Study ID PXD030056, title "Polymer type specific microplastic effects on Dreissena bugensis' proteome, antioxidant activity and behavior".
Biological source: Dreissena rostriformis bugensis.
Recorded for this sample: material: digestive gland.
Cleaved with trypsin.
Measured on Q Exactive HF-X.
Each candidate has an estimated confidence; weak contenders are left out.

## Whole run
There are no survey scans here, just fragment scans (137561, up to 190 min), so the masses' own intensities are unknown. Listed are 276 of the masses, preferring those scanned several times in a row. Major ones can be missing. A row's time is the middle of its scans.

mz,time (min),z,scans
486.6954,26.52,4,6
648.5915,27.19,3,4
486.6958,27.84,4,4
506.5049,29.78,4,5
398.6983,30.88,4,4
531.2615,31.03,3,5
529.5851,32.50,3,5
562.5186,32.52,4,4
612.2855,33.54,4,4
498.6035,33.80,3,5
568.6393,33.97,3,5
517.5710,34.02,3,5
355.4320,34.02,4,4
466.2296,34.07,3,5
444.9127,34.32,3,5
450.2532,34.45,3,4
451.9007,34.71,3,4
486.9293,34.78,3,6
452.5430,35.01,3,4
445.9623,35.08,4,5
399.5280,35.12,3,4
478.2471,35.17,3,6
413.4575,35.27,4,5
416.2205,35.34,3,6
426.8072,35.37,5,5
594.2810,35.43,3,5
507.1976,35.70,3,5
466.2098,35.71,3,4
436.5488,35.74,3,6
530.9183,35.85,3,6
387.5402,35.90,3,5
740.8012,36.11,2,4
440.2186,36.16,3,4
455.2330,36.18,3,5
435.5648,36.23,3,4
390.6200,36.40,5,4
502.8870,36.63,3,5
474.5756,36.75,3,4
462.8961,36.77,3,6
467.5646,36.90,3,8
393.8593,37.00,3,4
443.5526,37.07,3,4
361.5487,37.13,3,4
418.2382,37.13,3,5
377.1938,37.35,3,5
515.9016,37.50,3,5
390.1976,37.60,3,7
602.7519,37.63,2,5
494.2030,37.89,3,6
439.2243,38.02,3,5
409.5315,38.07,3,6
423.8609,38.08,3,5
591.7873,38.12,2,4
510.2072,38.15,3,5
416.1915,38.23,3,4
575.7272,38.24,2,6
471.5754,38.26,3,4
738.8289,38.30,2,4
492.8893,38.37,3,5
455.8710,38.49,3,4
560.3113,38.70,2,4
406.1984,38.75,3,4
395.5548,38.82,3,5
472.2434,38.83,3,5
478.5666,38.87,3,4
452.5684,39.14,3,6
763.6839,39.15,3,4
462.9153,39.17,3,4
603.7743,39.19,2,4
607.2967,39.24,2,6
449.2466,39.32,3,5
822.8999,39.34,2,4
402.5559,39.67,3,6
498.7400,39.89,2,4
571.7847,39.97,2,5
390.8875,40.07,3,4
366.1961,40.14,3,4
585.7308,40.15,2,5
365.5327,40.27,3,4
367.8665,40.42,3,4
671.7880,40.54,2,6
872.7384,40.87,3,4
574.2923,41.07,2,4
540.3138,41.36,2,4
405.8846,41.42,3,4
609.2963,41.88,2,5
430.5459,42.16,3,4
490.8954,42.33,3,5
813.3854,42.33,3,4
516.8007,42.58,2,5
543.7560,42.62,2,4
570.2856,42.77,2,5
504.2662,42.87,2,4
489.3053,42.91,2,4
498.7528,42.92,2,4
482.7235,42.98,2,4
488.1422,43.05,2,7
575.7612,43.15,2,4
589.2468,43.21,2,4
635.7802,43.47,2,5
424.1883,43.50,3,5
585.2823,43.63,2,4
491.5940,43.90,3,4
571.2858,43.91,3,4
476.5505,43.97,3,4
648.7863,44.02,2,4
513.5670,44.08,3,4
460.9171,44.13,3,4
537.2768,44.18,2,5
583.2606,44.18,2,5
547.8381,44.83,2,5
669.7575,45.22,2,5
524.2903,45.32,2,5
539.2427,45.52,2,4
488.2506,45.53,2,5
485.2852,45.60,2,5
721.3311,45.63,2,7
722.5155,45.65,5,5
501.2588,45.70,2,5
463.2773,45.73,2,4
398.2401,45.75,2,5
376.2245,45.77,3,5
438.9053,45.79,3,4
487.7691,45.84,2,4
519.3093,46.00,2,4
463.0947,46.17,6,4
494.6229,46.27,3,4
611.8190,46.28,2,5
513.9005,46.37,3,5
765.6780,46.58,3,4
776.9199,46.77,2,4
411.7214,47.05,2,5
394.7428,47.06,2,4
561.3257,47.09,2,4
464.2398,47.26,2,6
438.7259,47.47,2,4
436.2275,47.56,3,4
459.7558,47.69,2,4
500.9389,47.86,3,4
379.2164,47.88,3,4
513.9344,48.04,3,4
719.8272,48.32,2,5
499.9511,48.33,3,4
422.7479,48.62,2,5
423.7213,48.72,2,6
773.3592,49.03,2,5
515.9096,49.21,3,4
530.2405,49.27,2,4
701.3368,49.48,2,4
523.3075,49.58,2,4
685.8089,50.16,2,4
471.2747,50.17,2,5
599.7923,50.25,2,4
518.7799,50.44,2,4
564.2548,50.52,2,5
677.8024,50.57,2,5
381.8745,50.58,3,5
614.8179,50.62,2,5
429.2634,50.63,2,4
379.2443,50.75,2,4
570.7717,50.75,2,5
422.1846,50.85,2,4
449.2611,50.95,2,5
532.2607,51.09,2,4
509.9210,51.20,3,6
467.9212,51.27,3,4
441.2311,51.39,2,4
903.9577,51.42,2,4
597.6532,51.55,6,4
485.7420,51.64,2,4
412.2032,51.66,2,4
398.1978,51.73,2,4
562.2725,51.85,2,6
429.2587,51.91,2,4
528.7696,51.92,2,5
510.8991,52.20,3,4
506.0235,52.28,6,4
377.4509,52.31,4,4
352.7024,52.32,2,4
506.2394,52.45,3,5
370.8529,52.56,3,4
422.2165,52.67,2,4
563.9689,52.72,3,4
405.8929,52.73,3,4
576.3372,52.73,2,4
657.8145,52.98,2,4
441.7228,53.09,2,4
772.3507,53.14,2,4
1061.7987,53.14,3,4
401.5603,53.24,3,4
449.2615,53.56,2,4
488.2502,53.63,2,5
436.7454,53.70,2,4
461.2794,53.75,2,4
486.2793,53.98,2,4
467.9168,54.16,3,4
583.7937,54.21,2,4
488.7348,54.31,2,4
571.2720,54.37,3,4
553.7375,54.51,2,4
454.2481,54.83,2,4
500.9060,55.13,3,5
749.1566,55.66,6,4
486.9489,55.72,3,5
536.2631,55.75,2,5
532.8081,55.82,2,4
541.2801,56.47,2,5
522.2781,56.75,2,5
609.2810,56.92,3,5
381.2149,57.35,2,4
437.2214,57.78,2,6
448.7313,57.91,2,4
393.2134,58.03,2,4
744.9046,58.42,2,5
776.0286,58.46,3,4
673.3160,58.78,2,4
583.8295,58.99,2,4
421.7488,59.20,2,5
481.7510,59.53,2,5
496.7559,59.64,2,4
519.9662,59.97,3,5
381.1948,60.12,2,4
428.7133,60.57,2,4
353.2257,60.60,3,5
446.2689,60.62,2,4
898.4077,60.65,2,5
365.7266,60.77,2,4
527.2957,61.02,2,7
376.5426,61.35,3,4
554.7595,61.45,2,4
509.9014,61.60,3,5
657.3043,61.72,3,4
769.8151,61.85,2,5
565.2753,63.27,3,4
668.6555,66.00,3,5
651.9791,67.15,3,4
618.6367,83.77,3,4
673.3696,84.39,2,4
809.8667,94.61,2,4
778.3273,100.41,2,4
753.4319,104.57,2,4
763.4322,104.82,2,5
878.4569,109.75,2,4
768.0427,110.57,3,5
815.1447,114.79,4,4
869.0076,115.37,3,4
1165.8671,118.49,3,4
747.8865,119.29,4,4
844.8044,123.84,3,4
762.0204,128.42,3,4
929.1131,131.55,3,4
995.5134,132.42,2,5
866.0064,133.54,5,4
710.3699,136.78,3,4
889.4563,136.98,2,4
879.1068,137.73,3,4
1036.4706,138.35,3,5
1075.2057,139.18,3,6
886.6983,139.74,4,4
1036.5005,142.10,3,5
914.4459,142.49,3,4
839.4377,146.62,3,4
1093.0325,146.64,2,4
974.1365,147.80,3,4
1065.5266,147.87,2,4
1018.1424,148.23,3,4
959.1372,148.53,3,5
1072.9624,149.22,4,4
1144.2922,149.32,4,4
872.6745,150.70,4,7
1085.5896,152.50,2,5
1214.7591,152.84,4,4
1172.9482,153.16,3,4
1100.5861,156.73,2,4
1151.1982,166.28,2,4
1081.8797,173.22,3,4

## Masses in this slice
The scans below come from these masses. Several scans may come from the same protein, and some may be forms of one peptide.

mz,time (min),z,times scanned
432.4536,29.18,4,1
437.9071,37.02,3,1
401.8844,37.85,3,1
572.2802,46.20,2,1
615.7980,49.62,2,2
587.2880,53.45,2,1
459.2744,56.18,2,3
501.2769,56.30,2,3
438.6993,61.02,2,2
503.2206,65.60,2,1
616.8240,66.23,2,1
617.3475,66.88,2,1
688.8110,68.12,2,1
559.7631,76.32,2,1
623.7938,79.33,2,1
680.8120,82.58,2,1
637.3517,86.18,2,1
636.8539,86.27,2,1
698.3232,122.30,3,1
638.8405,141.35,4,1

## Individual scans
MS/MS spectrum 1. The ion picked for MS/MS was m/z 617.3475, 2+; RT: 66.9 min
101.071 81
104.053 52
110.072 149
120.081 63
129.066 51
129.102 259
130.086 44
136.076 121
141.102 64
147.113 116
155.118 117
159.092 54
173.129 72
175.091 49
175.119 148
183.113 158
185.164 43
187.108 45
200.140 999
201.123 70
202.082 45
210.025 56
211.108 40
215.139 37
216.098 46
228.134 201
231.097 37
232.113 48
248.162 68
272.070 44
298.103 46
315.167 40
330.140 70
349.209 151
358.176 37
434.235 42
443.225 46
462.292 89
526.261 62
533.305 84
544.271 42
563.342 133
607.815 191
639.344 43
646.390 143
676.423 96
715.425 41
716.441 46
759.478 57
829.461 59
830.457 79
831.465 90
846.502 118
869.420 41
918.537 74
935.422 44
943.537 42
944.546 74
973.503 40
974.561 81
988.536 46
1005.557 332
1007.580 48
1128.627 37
Hits: {"NISNQLTITTK selected as M+1": 0.99}
Peaks accounted for: 101.071 [imm Q], 129.102 [y(1)-H2O], 130.086 [y(1)-NH3], 147.113 [y(1)], 173.129 [int IS-CO], 183.113 [int IS-H2O], 200.140 [a(2)], 201.123 [int IS], 202.082 [int SN], 211.108 [b(2)-NH3], 215.139 [int LT], 228.134 [b(2)], 248.162 [y(2)], 315.167 [b(3)], 330.140 [int SNQ], 349.209 [y(3)], 443.225 [int ISNQ], 462.292 [y(4)], 563.342 [y(5)], 676.423 [y(6)], 918.537 [y(8)], 988.536 [y(9)-NH3], 1005.557 [y(9)]

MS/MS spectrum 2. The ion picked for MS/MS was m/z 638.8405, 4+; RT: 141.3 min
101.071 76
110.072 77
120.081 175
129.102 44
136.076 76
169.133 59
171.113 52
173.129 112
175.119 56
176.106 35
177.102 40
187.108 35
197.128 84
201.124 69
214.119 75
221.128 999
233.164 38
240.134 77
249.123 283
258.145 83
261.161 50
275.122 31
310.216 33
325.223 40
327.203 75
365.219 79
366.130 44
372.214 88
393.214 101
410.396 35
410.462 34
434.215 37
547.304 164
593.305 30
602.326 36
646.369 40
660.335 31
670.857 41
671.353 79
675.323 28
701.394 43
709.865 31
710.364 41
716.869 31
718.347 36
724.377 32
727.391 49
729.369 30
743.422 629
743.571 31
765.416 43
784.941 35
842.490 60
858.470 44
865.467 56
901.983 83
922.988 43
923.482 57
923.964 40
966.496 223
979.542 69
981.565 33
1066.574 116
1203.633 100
Hits: {"TFLGSISDYIIHHSHVPVLVC(cam)R selected as M+2": 0.99}
Peaks accounted for: 110.072 [imm H], 120.081 [imm F], 136.076 [imm Y], 169.133 [int VP-CO], 171.113 [int LG], 173.129 [int SI-CO], 175.119 [y(1)], 197.128 [int VP], 201.124 [int SI], 221.128 [a(2)], 233.164 [int FL-CO], 240.134 [int LGS-H2O], 249.123 [b(2)], 258.145 [int LGS], 261.161 [int FL], 366.130 [int SDY], 372.214 [y(6)²⁺], 434.215 [y(3)], 547.304 [y(4)], 602.326 [y(10)²⁺], 646.369 [y(5)], 670.857 [y(11)²⁺], 671.353 [y(11)²⁺+i], 727.391 [y(12)²⁺], 743.422 [y(6)], 842.490 [y(7)], 865.467 [y(14)²⁺], 922.988 [y(15)²⁺], 923.482 [y(15)²⁺+i], 966.496 [y(16)²⁺], 979.542 [y(8)], 1066.574 [y(9)], 1203.633 [y(10)]

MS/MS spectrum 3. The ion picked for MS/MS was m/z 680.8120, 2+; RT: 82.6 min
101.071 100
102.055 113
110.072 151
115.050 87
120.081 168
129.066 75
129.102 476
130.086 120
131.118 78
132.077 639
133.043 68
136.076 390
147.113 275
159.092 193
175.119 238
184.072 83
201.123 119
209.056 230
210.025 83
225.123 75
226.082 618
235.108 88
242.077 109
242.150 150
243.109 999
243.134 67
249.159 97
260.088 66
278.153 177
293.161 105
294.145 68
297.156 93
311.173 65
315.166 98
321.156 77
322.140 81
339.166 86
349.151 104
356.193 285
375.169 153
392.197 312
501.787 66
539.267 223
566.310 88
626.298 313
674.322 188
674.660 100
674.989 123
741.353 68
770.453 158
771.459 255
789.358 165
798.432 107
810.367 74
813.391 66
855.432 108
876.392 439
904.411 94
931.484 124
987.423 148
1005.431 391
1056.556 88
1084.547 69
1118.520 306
Hits: {"NQLESYSFNMK": 0.99}
Peaks accounted for: 101.071 [imm Q], 102.055 [imm E], 120.081 [imm F], 129.102 [y(1)-H2O], 130.086 [y(1)-NH3], 136.076 [imm Y], 147.113 [y(1)], 225.123 [int LE-H2O], 226.082 [b(2)-NH3], 235.108 [int SF], 242.150 [int QL], 243.109 [b(2)], 243.134 [int LE], 278.153 [y(2)], 339.166 [b(3)-NH3], 349.151 [int SFN], 356.193 [b(3)], 375.169 [y(3)-NH3], 392.197 [y(3)], 539.267 [y(4)], 626.298 [y(5)], 789.358 [y(6)], 876.392 [y(7)], 987.423 [y(8)-H2O], 1005.431 [y(8)], 1118.520 [y(9)]

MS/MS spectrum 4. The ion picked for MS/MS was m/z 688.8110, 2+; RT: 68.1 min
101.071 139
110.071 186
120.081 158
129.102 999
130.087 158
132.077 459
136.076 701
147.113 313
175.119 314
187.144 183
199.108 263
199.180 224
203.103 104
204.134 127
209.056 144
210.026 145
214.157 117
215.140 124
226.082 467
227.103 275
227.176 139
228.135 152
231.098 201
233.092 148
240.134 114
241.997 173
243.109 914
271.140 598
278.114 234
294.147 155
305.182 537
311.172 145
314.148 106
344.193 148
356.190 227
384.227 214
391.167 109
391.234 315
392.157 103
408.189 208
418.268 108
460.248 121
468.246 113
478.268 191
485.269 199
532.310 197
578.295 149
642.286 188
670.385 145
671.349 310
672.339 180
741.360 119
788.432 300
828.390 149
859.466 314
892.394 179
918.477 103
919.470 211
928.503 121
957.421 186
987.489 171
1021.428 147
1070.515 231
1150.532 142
Against scan 3, this peptide measures about 16.00 Da heavier. Shared peaks include scan 3's b(2), b(3) and y(1). Shifted by that mass: scan 3's y(2) to 294.147, y(3) to 408.189, y(5) to 642.286, y(7) to 892.394, y(8) to 1021.428.
Hits: {"NQLESYSFNM(ox)K": 0.99}
Peaks accounted for: 101.071 [imm Q], 120.081 [imm F], 129.102 [y(1)-H2O], 130.087 [y(1)-NH3], 136.076 [imm Y], 147.113 [y(1)], 226.082 [b(2)-NH3], 243.109 [b(2)], 294.147 [y(2)], 344.193 [y(3)-CH4SO], 356.190 [b(3)], 391.167 [y(3)-NH3], 408.189 [y(3)], 578.295 [y(5)-CH4SO], 642.286 [y(5)], 741.360 [y(6)-CH4SO], 828.390 [y(7)-CH4SO], 892.394 [y(7)], 1021.428 [y(8)], 1070.515 [y(9)-CH4SO]

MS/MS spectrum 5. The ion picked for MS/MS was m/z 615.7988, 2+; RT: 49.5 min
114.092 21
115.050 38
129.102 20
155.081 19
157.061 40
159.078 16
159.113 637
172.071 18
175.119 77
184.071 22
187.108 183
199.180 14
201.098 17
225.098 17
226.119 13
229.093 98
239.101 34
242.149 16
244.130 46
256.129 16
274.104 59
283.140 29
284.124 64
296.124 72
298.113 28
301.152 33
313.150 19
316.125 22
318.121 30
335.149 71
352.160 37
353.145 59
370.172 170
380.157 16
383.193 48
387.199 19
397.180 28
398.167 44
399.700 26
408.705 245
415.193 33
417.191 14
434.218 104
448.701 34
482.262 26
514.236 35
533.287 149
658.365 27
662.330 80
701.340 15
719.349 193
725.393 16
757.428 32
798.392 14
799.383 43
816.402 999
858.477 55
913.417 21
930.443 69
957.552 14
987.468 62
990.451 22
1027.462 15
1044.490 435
Hits: {"SVGGNPGEVVC(cam)R": 0.99}
Peaks accounted for: 115.050 [int GG], 155.081 [int PG], 159.113 [a(2)], 172.071 [int GN], 175.119 [y(1)], 187.108 [b(2)], 226.119 [b(3)-H2O], 229.093 [int GGN], 244.130 [b(3)], 283.140 [b(4)-H2O], 284.124 [int PGE], 301.152 [b(4)], 318.121 [y(2)-NH3], 335.149 [y(2)], 383.193 [int PGEV], 387.199 [a(5)], 397.180 [b(5)-H2O], 398.167 [b(5)-NH3], 399.700 [y(7)-H2O²⁺], 408.705 [y(7)²⁺], 415.193 [b(5)], 417.191 [y(3)-NH3], 434.218 [y(3)], 482.262 [int PGEVV], 514.236 [y(10)-NH3²⁺], 533.287 [y(4)], 662.330 [y(5)], 701.340 [y(6)-H2O], 719.349 [y(6)], 798.392 [y(7)-H2O], 799.383 [y(7)-NH3], 816.402 [y(7)], 913.417 [y(8)-NH3], 930.443 [y(8)], 987.468 [y(9)], 1027.462 [y(10)-NH3], 1044.490 [y(10)]

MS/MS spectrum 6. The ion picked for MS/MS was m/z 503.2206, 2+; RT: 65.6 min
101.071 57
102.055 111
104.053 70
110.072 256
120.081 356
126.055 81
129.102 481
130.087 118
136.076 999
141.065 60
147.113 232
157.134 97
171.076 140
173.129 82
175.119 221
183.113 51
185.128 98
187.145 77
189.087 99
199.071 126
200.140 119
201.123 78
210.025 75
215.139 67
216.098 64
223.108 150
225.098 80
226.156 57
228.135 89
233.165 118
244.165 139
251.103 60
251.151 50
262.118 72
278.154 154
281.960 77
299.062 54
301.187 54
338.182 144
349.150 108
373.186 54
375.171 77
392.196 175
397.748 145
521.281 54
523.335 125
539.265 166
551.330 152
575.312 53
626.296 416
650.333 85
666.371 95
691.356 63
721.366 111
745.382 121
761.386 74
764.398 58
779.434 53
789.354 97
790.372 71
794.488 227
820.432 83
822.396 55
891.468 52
Against scan 3, this peptide measures about 355.18 Da lighter. The peaks in common include scan 3's y(1), y(2), y(3), y(4), y(5) and y(6).
Hits: {"ESYSFNMK": 0.99}
Peaks accounted for: 102.055 [a(1)], 104.053 [imm M], 120.081 [imm F], 129.102 [y(1)-H2O], 130.087 [y(1)-NH3], 136.076 [imm Y], 147.113 [y(1)], 189.087 [a(2)], 199.071 [b(2)-H2O], 278.154 [y(2)], 349.150 [int SFN], 375.171 [y(3)-NH3], 392.196 [y(3)], 539.265 [y(4)], 626.296 [y(5)], 789.354 [y(6)]

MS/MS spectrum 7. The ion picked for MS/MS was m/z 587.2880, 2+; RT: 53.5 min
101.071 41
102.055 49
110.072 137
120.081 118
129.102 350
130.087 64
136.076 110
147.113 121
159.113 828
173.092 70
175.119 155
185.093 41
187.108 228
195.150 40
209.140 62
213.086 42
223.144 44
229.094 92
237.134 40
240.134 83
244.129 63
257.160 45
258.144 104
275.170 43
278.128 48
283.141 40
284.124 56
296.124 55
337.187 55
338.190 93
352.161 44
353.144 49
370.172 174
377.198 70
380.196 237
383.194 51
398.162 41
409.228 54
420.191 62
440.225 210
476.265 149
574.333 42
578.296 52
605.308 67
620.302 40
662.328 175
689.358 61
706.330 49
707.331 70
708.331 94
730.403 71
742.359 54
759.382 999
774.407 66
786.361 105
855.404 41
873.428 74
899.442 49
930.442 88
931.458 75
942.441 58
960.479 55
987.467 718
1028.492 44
Compared with scan 5, this peptide measures about 57.02 Da lighter. Shared peaks include that scan's b(2), b(3) and y(1). Shifted by that mass: that scan's y(2) to 278.128, y(3) to 377.198, y(4) to 476.265, y(5) to 605.308, y(6) to 662.328.
Hits: {"SVGGNPGEVVCR": 0.99}
Peaks accounted for: 102.055 [imm E], 159.113 [a(2)], 175.119 [y(1)], 187.108 [b(2)], 229.094 [int GGN], 244.129 [b(3)], 278.128 [y(2)], 283.141 [b(4)-H2O], 284.124 [int PGE], 377.198 [y(3)], 380.196 [y(7)²⁺], 383.194 [int PGEV], 476.265 [y(4)], 605.308 [y(5)], 662.328 [y(6)], 742.359 [y(7)-NH3], 759.382 [y(7)], 873.428 [y(8)], 930.442 [y(9)], 987.467 [y(10)]

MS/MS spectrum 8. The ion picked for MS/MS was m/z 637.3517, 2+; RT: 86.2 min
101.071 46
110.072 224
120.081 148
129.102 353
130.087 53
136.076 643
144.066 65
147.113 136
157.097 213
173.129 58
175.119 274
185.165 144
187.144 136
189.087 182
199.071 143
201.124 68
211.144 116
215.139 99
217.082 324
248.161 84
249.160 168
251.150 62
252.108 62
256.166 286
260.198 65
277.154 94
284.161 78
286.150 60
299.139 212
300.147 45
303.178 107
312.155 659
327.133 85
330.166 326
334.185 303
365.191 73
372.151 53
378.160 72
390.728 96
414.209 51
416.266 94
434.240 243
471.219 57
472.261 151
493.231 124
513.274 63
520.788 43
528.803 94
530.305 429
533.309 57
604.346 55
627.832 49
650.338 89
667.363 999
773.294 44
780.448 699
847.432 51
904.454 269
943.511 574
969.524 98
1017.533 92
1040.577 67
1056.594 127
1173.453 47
Hits: {"GVVIGNEAVWTK selected as M+1": 0.99}
Peaks accounted for: 129.102 [a(2)], 130.087 [y(1)-NH3], 147.113 [y(1)], 157.097 [b(2)], 248.161 [y(2)], 256.166 [b(3)], 434.240 [y(3)], 533.309 [y(4)], 604.346 [y(5)], 847.432 [y(7)], 904.454 [y(8)], 1017.533 [y(9)]

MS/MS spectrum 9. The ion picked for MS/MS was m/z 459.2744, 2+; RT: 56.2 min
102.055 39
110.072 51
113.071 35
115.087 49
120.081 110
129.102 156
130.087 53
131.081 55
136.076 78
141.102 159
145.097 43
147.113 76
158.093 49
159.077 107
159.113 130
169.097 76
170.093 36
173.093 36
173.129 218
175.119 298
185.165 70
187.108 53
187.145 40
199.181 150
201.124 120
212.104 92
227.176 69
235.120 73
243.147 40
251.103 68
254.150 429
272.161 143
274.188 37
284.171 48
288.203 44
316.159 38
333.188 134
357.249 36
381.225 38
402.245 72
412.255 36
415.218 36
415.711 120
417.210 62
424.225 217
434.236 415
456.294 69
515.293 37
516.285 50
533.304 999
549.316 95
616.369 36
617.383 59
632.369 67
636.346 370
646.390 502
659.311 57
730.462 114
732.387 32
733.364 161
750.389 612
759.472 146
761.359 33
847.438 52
Hits: {"ASIIVTGTR": 0.70, "ASLIVTGTR": 0.25}
Peaks accounted for, taking the likeliest candidate: 131.081 [a(2)], 158.093 [y(1)-NH3], 159.077 [b(2)], 173.129 [int SI-CO], 175.119 [y(1)], 199.181 [int II-CO], 201.124 [int SI], 227.176 [int II], 254.150 [b(3)-H2O], 272.161 [b(3)], 316.159 [y(3)-NH3], 333.188 [y(3)], 417.210 [y(4)-NH3], 434.236 [y(4)], 515.293 [y(5)-H2O], 533.304 [y(5)], 646.390 [y(6)], 759.472 [y(7)]
Likely also present: APNSFNLR, 2+, precursor 459.74. Ions: 169.097 [b(2)], 288.203 [y(2)], 402.245 [y(3)], 549.316 [y(4)], 636.346 [y(5)], 750.389 [y(6)], 847.438 [y(7)]

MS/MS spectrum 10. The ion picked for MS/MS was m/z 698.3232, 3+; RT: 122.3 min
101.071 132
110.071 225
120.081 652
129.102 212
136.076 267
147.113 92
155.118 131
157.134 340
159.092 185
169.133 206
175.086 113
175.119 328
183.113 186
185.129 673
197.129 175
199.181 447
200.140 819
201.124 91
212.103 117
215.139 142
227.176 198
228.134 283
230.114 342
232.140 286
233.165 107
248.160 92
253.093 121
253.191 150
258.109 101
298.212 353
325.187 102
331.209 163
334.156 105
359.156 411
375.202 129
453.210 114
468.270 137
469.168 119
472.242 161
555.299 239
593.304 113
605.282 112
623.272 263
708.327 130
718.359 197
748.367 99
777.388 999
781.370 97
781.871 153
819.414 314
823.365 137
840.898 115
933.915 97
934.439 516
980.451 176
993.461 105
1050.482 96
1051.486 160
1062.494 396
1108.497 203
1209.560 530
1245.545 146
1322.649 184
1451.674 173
Hits: {"NLFWTWHDTDPNIYDR": 0.99}
Peaks accounted for: 110.071 [imm H], 120.081 [imm F], 136.076 [imm Y], 159.092 [imm W], 175.119 [y(1)], 200.140 [a(2)], 228.134 [b(2)], 325.187 [int PNI], 375.202 [b(3)], 453.210 [y(3)], 469.168 [int HDTD], 623.272 [y(10)²⁺], 777.388 [y(6)], 993.461 [y(8)], 1108.497 [y(9)], 1245.545 [y(10)]

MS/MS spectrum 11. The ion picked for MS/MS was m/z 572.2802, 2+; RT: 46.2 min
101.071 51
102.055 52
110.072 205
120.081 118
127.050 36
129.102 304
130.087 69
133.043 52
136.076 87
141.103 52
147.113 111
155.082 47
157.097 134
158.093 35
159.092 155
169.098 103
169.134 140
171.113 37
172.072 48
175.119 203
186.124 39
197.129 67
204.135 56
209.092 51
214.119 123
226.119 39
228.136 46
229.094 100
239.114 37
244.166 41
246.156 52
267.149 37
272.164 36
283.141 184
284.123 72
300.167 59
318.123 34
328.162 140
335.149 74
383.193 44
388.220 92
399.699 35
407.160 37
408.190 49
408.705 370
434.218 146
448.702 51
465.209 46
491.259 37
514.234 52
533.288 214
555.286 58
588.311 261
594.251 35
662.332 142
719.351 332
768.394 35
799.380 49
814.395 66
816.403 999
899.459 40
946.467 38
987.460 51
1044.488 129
Compared with scan 7, the neutral mass is about 30.02 Da lighter. Recurring here: that scan's y(1). Moved by the same mass: that scan's b(2) to 157.097, b(3) to 214.119.
Hits: {"VGGNPGEVVC(cam)R": 0.99}
Peaks accounted for: 102.055 [imm E], 129.102 [a(2)], 133.043 [imm C(cam)], 155.082 [int PG], 157.097 [b(2)], 158.093 [y(1)-NH3], 172.072 [int GN], 175.119 [y(1)], 186.124 [a(3)], 214.119 [b(3)], 229.094 [int GGN], 284.123 [int PGE], 300.167 [a(4)], 318.123 [y(2)-NH3], 328.162 [b(4)], 335.149 [y(2)], 383.193 [int PGEV], 399.699 [y(7)-H2O²⁺], 408.190 [b(5)-NH3], 408.705 [y(7)²⁺], 434.218 [y(3)], 465.209 [b(6)-NH3], 514.234 [y(10)-NH3²⁺], 533.288 [y(4)], 594.251 [b(7)-NH3], 662.332 [y(5)], 719.351 [y(6)], 799.380 [y(7)-NH3], 816.403 [y(7)], 987.460 [y(9)], 1044.488 [y(10)]

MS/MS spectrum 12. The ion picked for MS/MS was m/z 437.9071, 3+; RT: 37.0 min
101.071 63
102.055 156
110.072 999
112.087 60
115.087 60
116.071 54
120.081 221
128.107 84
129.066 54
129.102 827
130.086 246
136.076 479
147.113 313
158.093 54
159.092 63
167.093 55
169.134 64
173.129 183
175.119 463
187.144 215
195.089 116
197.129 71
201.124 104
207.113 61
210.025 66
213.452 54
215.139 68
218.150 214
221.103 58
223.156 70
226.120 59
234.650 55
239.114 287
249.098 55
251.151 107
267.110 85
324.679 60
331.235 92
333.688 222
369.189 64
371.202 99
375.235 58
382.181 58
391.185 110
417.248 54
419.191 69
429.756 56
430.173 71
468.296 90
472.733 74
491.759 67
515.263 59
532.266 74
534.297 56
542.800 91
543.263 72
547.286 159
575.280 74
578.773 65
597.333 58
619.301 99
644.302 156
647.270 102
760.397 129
Hits: {"VTHTIYEHIAK": 0.99}
Peaks accounted for: 102.055 [imm E], 110.072 [imm H], 129.102 [y(1)-H2O], 130.086 [y(1)-NH3], 136.076 [imm Y], 147.113 [y(1)], 173.129 [a(2)], 201.124 [b(2)], 218.150 [y(2)], 234.650 [y(4)²⁺], 331.235 [y(3)], 371.202 [y(9)³⁺], 430.173 [int YEH], 468.296 [y(4)], 515.263 [int HTIY], 597.333 [y(5)], 760.397 [y(6)]

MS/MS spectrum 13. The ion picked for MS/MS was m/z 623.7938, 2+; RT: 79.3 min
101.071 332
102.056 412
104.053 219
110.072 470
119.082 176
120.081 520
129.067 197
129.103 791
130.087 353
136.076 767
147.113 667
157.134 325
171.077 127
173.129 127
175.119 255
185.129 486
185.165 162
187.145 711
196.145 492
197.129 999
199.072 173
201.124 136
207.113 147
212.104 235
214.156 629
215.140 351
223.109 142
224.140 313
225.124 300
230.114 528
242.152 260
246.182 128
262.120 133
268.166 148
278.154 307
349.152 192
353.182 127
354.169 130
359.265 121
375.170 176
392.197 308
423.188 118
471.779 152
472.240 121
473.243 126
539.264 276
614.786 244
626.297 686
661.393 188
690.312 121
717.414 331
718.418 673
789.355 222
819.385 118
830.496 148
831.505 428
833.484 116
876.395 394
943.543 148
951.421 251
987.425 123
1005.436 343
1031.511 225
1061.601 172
Compared with scan 3, this peptide measures about 114.04 Da lighter. Shared peaks include scan 3's y(1), y(2), y(3), y(4), y(5), y(6), y(7) and y(8). Shifted by that mass: scan 3's b(3) to 242.152 (b(2) here).
Hits: {"QLESYSFNMK": 0.99}
Peaks accounted for: 101.071 [a(1)], 102.056 [imm E], 104.053 [imm M], 120.081 [imm F], 129.103 [y(1)-H2O], 130.087 [y(1)-NH3], 136.076 [imm Y], 147.113 [y(1)], 214.156 [a(2)], 224.140 [b(2)-H2O], 225.124 [b(2)-NH3], 242.152 [b(2)], 262.120 [int FN], 278.154 [y(2)], 349.152 [int SFN], 353.182 [b(3)-H2O], 354.169 [b(3)-NH3], 375.170 [y(3)-NH3], 392.197 [y(3)], 539.264 [y(4)], 614.786 [precursor-H2O²⁺], 626.297 [y(5)], 690.312 [b(6)-H2O], 789.355 [y(6)], 876.395 [y(7)], 951.421 [b(8)-H2O], 987.425 [y(8)-H2O], 1005.436 [y(8)]

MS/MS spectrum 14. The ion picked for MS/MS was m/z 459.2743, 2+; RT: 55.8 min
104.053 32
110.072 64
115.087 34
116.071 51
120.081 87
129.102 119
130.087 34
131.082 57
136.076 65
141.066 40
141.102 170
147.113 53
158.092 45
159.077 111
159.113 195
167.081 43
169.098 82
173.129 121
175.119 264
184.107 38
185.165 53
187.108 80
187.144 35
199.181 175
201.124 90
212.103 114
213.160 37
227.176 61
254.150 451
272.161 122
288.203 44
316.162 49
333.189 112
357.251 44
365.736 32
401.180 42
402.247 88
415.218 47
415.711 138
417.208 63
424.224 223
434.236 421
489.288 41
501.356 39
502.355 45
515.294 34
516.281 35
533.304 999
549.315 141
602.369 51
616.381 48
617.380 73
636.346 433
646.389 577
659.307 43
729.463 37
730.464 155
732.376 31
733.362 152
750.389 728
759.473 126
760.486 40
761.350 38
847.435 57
Hits: {"ASIIVTGTR": 0.70, "ASLIVTGTR": 0.25}
Peaks accounted for, taking the likeliest candidate: 131.082 [a(2)], 141.066 [b(2)-H2O], 158.092 [y(1)-NH3], 159.077 [b(2)], 173.129 [int SI-CO], 175.119 [y(1)], 185.165 [int IV-CO], 199.181 [int II-CO], 201.124 [int SI], 213.160 [int IV], 227.176 [int II], 254.150 [b(3)-H2O], 272.161 [b(3)], 316.162 [y(3)-NH3], 333.189 [y(3)], 417.208 [y(4)-NH3], 434.236 [y(4)], 515.294 [y(5)-H2O], 516.281 [y(5)-NH3], 533.304 [y(5)], 646.389 [y(6)], 759.473 [y(7)]
Likely also present: APNSFNLR, 2+, precursor 459.74. Ions: 169.098 [b(2)], 288.203 [y(2)], 402.247 [y(3)], 549.315 [y(4)], 636.346 [y(5)], 750.389 [y(6)]

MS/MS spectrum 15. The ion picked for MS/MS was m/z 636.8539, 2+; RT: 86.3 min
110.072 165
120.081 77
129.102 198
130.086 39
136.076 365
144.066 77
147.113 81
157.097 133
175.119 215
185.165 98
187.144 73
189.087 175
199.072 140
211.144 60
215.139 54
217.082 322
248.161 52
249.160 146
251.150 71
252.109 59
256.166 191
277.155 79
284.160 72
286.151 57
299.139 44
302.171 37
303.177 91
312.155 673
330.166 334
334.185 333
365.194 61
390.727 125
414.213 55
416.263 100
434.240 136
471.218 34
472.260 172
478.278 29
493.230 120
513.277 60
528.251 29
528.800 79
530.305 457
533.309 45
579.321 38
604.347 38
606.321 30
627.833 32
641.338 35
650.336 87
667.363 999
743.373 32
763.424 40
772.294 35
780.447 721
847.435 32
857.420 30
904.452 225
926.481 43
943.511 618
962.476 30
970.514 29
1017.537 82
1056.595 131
Hits: {"GVVIGNEAVWTK": 0.90}
Peaks accounted for: 129.102 [a(2)], 130.086 [y(1)-NH3], 147.113 [y(1)], 157.097 [b(2)], 248.161 [y(2)], 256.166 [b(3)], 434.240 [y(3)], 533.309 [y(4)], 604.347 [y(5)], 847.435 [y(7)], 904.452 [y(8)], 1017.537 [y(9)]

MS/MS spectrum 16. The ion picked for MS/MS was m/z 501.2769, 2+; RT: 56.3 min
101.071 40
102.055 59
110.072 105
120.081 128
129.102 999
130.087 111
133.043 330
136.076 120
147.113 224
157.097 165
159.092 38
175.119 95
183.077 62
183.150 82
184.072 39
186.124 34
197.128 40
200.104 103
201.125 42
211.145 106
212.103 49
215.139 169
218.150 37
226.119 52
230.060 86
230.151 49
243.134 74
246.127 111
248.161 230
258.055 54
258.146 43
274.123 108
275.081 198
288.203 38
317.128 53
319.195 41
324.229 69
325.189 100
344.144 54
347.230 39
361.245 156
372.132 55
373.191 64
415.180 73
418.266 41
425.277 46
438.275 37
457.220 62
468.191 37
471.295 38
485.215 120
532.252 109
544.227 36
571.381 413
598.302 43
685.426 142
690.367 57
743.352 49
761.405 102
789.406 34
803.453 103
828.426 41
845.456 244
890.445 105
Hits: {"GVC(cam)NPIITK": 0.99}
Peaks accounted for: 129.102 [a(2)], 130.087 [y(1)-NH3], 133.043 [imm C(cam)], 147.113 [y(1)], 157.097 [b(2)], 183.150 [int PI-CO], 197.128 [int IT-H2O], 211.145 [int PI], 212.103 [int NP], 215.139 [int IT], 230.151 [y(2)-H2O], 248.161 [y(2)], 275.081 [int C(cam)N], 317.128 [b(3)], 324.229 [int PII], 325.189 [int NPI], 361.245 [y(3)], 372.132 [int C(cam)NP], 425.277 [int PIIT], 438.275 [int NPII], 485.215 [int C(cam)NPI], 571.381 [y(5)], 685.426 [y(6)], 828.426 [y(7)-NH3], 845.456 [y(7)]

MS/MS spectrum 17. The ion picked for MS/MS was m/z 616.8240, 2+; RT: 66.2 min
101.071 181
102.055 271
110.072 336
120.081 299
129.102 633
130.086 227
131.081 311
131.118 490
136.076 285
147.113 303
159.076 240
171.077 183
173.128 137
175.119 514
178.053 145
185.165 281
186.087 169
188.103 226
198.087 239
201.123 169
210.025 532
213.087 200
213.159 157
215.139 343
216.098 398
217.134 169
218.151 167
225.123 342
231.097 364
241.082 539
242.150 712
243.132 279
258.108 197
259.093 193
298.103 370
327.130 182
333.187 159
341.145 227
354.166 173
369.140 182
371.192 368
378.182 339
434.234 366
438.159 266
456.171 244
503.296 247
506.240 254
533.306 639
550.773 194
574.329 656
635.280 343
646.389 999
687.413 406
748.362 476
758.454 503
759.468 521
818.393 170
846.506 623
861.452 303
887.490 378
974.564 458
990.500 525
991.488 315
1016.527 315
Hits: {"EEGASIIVTGTR": 0.99}
Peaks accounted for: 102.055 [a(1)], 175.119 [y(1)], 198.087 [int GAS-H2O], 216.098 [int GAS], 231.097 [a(2)], 241.082 [b(2)-H2O], 258.108 [int EGA], 259.093 [b(2)], 298.103 [b(3)-H2O], 333.187 [y(3)], 369.140 [b(4)-H2O], 434.234 [y(4)], 456.171 [b(5)-H2O], 533.306 [y(5)], 646.389 [y(6)], 759.468 [y(7)], 846.506 [y(8)], 974.564 [y(10)]

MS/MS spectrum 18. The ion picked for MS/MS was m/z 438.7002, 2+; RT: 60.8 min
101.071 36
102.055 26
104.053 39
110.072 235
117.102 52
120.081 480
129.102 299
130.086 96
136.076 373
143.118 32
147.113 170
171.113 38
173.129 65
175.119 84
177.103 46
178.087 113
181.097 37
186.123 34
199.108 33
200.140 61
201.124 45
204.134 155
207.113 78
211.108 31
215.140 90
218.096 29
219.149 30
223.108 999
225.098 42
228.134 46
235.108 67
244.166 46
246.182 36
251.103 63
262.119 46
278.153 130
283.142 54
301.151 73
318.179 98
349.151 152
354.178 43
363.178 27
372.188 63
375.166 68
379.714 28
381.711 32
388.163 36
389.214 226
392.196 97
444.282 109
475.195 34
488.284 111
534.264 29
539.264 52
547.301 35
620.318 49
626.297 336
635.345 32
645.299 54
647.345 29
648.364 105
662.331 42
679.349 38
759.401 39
Compared with scan 6, this peptide measures about 129.04 Da lighter. Shared peaks include scan 6's y(1), y(2), y(3), y(4) and y(5).
Hits: {"SYSFNMK": 0.99}
Peaks accounted for: 104.053 [imm M], 120.081 [imm F], 129.102 [y(1)-H2O], 130.086 [y(1)-NH3], 136.076 [imm Y], 147.113 [y(1)], 207.113 [int SF-CO], 223.108 [a(2)], 235.108 [int SF], 251.103 [b(2)], 262.119 [int FN], 278.153 [y(2)], 349.151 [int SFN], 375.166 [y(3)-NH3], 392.196 [y(3)], 539.264 [y(4)], 626.297 [y(5)]

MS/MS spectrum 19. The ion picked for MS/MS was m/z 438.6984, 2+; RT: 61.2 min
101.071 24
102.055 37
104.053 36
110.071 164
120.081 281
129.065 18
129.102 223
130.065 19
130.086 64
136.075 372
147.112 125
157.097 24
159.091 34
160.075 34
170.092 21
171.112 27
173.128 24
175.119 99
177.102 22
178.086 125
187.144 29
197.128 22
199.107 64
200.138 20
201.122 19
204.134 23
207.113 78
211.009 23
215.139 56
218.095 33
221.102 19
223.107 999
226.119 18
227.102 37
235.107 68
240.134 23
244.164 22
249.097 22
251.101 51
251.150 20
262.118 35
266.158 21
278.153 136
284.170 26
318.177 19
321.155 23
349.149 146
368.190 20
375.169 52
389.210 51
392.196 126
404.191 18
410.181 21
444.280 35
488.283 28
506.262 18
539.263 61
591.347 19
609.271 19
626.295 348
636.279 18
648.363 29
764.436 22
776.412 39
Same precursor as scan 18 and at about the same time. Shared peaks include scan 18's b(2), y(1), y(2), y(3), y(4) and y(5).
Hits: {"SYSFNMK": 0.99}
Peaks accounted for: 104.053 [imm M], 120.081 [imm F], 129.102 [y(1)-H2O], 130.086 [y(1)-NH3], 136.075 [imm Y], 147.112 [y(1)], 207.113 [int SF-CO], 223.107 [a(2)], 235.107 [int SF], 251.101 [b(2)], 262.118 [int FN], 278.153 [y(2)], 349.149 [int SFN], 375.169 [y(3)-NH3], 392.196 [y(3)], 539.263 [y(4)], 609.271 [y(5)-NH3], 626.295 [y(5)]

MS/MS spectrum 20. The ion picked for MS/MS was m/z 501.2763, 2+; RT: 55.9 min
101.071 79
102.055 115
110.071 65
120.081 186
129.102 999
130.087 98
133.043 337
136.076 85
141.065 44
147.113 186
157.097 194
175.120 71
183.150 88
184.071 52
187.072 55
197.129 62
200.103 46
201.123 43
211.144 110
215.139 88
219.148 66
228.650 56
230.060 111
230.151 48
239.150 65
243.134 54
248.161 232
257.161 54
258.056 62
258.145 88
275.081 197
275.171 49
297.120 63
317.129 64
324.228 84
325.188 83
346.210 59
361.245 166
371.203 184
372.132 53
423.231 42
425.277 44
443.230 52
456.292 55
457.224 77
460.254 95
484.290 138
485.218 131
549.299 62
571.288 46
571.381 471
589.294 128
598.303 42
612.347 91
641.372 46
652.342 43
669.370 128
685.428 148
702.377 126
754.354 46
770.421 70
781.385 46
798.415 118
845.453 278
The same precursor as scan 16 and at about the same time. Shared peaks include scan 16's b(2), b(3), y(1), y(2), y(3), y(5), y(6) and y(7).
Hits: {"GVC(cam)NPIITK": 0.99}
Peaks accounted for: 129.102 [a(2)], 130.087 [y(1)-NH3], 133.043 [imm C(cam)], 147.113 [y(1)], 157.097 [b(2)], 230.151 [y(2)-H2O], 248.161 [y(2)], 317.129 [b(3)], 324.228 [int PII], 325.188 [int NPI], 361.245 [y(3)], 372.132 [int C(cam)NP], 423.231 [y(7)²⁺], 425.277 [int PIIT], 485.218 [int C(cam)NPI], 571.381 [y(5)], 685.428 [y(6)], 845.453 [y(7)]

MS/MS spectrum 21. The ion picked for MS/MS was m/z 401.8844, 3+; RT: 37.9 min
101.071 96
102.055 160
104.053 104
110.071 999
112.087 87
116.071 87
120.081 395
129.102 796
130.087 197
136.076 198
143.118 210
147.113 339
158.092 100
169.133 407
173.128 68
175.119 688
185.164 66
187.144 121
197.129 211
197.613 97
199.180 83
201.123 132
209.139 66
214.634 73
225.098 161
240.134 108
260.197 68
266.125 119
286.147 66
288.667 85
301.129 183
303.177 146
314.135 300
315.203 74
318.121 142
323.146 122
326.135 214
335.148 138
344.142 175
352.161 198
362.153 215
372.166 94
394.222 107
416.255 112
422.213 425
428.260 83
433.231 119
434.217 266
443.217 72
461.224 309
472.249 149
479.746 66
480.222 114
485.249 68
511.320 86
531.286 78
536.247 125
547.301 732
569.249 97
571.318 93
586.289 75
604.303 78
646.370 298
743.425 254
Hits: {"HSHVPVLVC(cam)R": 0.99}
Peaks accounted for: 110.071 [imm H], 112.087 [imm R-NH3], 158.092 [y(1)-NH3], 175.119 [y(1)], 225.098 [b(2)], 318.121 [y(2)-NH3], 335.148 [y(2)], 344.142 [b(3)-H2O], 362.153 [b(3)], 433.231 [a(4)], 434.217 [y(3)], 443.217 [b(4)-H2O], 461.224 [b(4)], 547.301 [y(4)], 646.370 [y(5)], 743.425 [y(6)]

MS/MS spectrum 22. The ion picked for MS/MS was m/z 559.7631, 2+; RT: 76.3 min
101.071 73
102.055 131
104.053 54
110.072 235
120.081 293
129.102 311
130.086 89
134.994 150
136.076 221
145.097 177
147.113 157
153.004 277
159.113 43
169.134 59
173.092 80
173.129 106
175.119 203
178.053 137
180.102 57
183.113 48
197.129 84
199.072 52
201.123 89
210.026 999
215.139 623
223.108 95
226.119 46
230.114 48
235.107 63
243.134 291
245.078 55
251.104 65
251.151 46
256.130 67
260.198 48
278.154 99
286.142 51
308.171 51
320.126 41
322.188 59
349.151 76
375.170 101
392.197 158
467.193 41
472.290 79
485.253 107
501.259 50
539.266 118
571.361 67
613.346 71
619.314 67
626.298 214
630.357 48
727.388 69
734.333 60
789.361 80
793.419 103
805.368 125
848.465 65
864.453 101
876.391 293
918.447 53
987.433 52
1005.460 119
Relative to scan 6, this peptide measures about 113.09 Da heavier. Shared peaks include scan 6's y(1), y(2), y(3), y(4), y(5) and y(6).
Hits: {"LESYSFNMK": 0.99}
Peaks accounted for: 102.055 [imm E], 104.053 [imm M], 120.081 [imm F], 129.102 [y(1)-H2O], 130.086 [y(1)-NH3], 136.076 [imm Y], 147.113 [y(1)], 215.139 [a(2)], 243.134 [b(2)], 278.154 [y(2)], 349.151 [int SFN], 375.170 [y(3)-NH3], 392.197 [y(3)], 539.266 [y(4)], 626.298 [y(5)], 789.361 [y(6)], 876.391 [y(7)], 987.433 [y(8)-H2O]

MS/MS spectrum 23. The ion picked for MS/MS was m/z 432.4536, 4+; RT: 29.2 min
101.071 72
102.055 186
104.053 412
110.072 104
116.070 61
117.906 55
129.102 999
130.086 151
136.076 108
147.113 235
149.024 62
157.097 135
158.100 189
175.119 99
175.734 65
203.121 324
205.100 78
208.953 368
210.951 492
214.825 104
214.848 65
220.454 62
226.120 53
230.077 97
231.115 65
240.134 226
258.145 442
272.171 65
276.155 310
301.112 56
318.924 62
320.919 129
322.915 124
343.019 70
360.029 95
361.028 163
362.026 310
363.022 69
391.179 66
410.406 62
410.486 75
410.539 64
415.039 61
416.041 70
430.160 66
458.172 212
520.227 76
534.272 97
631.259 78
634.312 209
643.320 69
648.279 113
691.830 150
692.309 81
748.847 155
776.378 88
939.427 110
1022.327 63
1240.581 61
Hits: {"MVNDAEKYKQEDEK": 0.99}
Peaks accounted for: 101.071 [imm Q], 102.055 [imm E], 104.053 [imm M], 129.102 [y(1)-H2O], 130.086 [y(1)-NH3], 136.076 [imm Y], 147.113 [y(1)], 203.121 [a(2)], 231.115 [b(2)], 258.145 [y(2)-H2O], 276.155 [y(2)], 301.112 [int NDA], 391.179 [y(3)], 430.160 [int NDAE], 520.227 [y(4)], 534.272 [y(8)²⁺], 631.259 [y(5)-NH3], 634.312 [y(10)²⁺], 648.279 [y(5)], 691.830 [y(11)²⁺], 748.847 [y(12)²⁺], 776.378 [y(6)]

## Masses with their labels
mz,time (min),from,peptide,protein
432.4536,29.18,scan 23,MVNDAEKYKQEDEK,a variant or close relative of Heat shock protein 70 (A0A9D4BG43)
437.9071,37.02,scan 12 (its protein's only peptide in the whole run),VTHTIYEHIAK,Mitochondrial ribosomal protein S22 (A0A9D4GRS0) (rests on one peptide)
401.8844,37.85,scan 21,HSHVPVLVC(cam)R,UspA domain-containing protein (A0A9D4MRG4)
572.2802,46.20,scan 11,VGGNPGEVVC(cam)R,UspA domain-containing protein (A0A9D4MRG4)
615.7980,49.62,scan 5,SVGGNPGEVVC(cam)R,UspA domain-containing protein (A0A9D4MRG4)
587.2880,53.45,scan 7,SVGGNPGEVVCR,UspA domain-containing protein (A0A9D4MRG4)
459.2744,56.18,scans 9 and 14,ASIIVTGTR (I or L uncertain),UspA domain-containing protein (A0A9D4MRG4)
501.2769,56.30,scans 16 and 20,GVC(cam)NPIITK,a variant or close relative of Heat shock protein 70 (A0A9D4BG43)
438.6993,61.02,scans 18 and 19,SYSFNMK,Heat shock protein 70 (A0A9D4BG43)
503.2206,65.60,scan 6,ESYSFNMK,Heat shock protein 70 (A0A9D4BG43)
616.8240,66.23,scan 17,EEGASIIVTGTR,UspA domain-containing protein (A0A9D4MRG4)
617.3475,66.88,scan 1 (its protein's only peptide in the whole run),NISNQLTITTK selected as M+1,Secernin-2 (A0A9D4HJ25) (rests on one peptide)
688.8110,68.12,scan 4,NQLESYSFNM(ox)K,Heat shock protein 70 (A0A9D4BG43)
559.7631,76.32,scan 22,LESYSFNMK,Heat shock protein 70 (A0A9D4BG43)
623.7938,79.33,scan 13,QLESYSFNMK,Heat shock protein 70 (A0A9D4BG43)
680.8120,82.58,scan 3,NQLESYSFNMK,Heat shock protein 70 (A0A9D4BG43)
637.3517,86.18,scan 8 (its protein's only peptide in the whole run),GVVIGNEAVWTK selected as M+1,Secernin-2 (A0A9D4HJ25) (rests on one peptide)
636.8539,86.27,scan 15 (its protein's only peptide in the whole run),GVVIGNEAVWTK,Secernin-2 (A0A9D4HJ25) (rests on one peptide)
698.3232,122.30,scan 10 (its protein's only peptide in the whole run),NLFWTWHDTDPNIYDR,DUF7802 domain-containing protein (A0A9D4LYY7) (rests on one peptide)
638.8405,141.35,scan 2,TFLGSISDYIIHHSHVPVLVC(cam)R selected as M+2,UspA domain-containing protein (A0A9D4MRG4)

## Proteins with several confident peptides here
- Scans 1, 8 and 15: 2 peptides of Secernin-2 (DPMN_063396, A0A9D4HJ25, Dreissena polymorpha). These scans cover residues 88-99 and 187-197 of its 425 residues.
- Scans 2, 5, 7, 9, 11, 14, 17 and 21: 6 peptides of UspA domain-containing protein (DPMN_004528, A0A9D4MRG4, Dreissena polymorpha). These scans cover residues 11-22, 26-37 and 45-66 of its 76 residues.
- Scans 3, 4, 6, 13, 16, 18, 19, 20, 22 and 23: 7 peptides of Heat shock protein 70 (DPMN_194807, A0A9D4BG43, Dreissena polymorpha) or of its close relatives.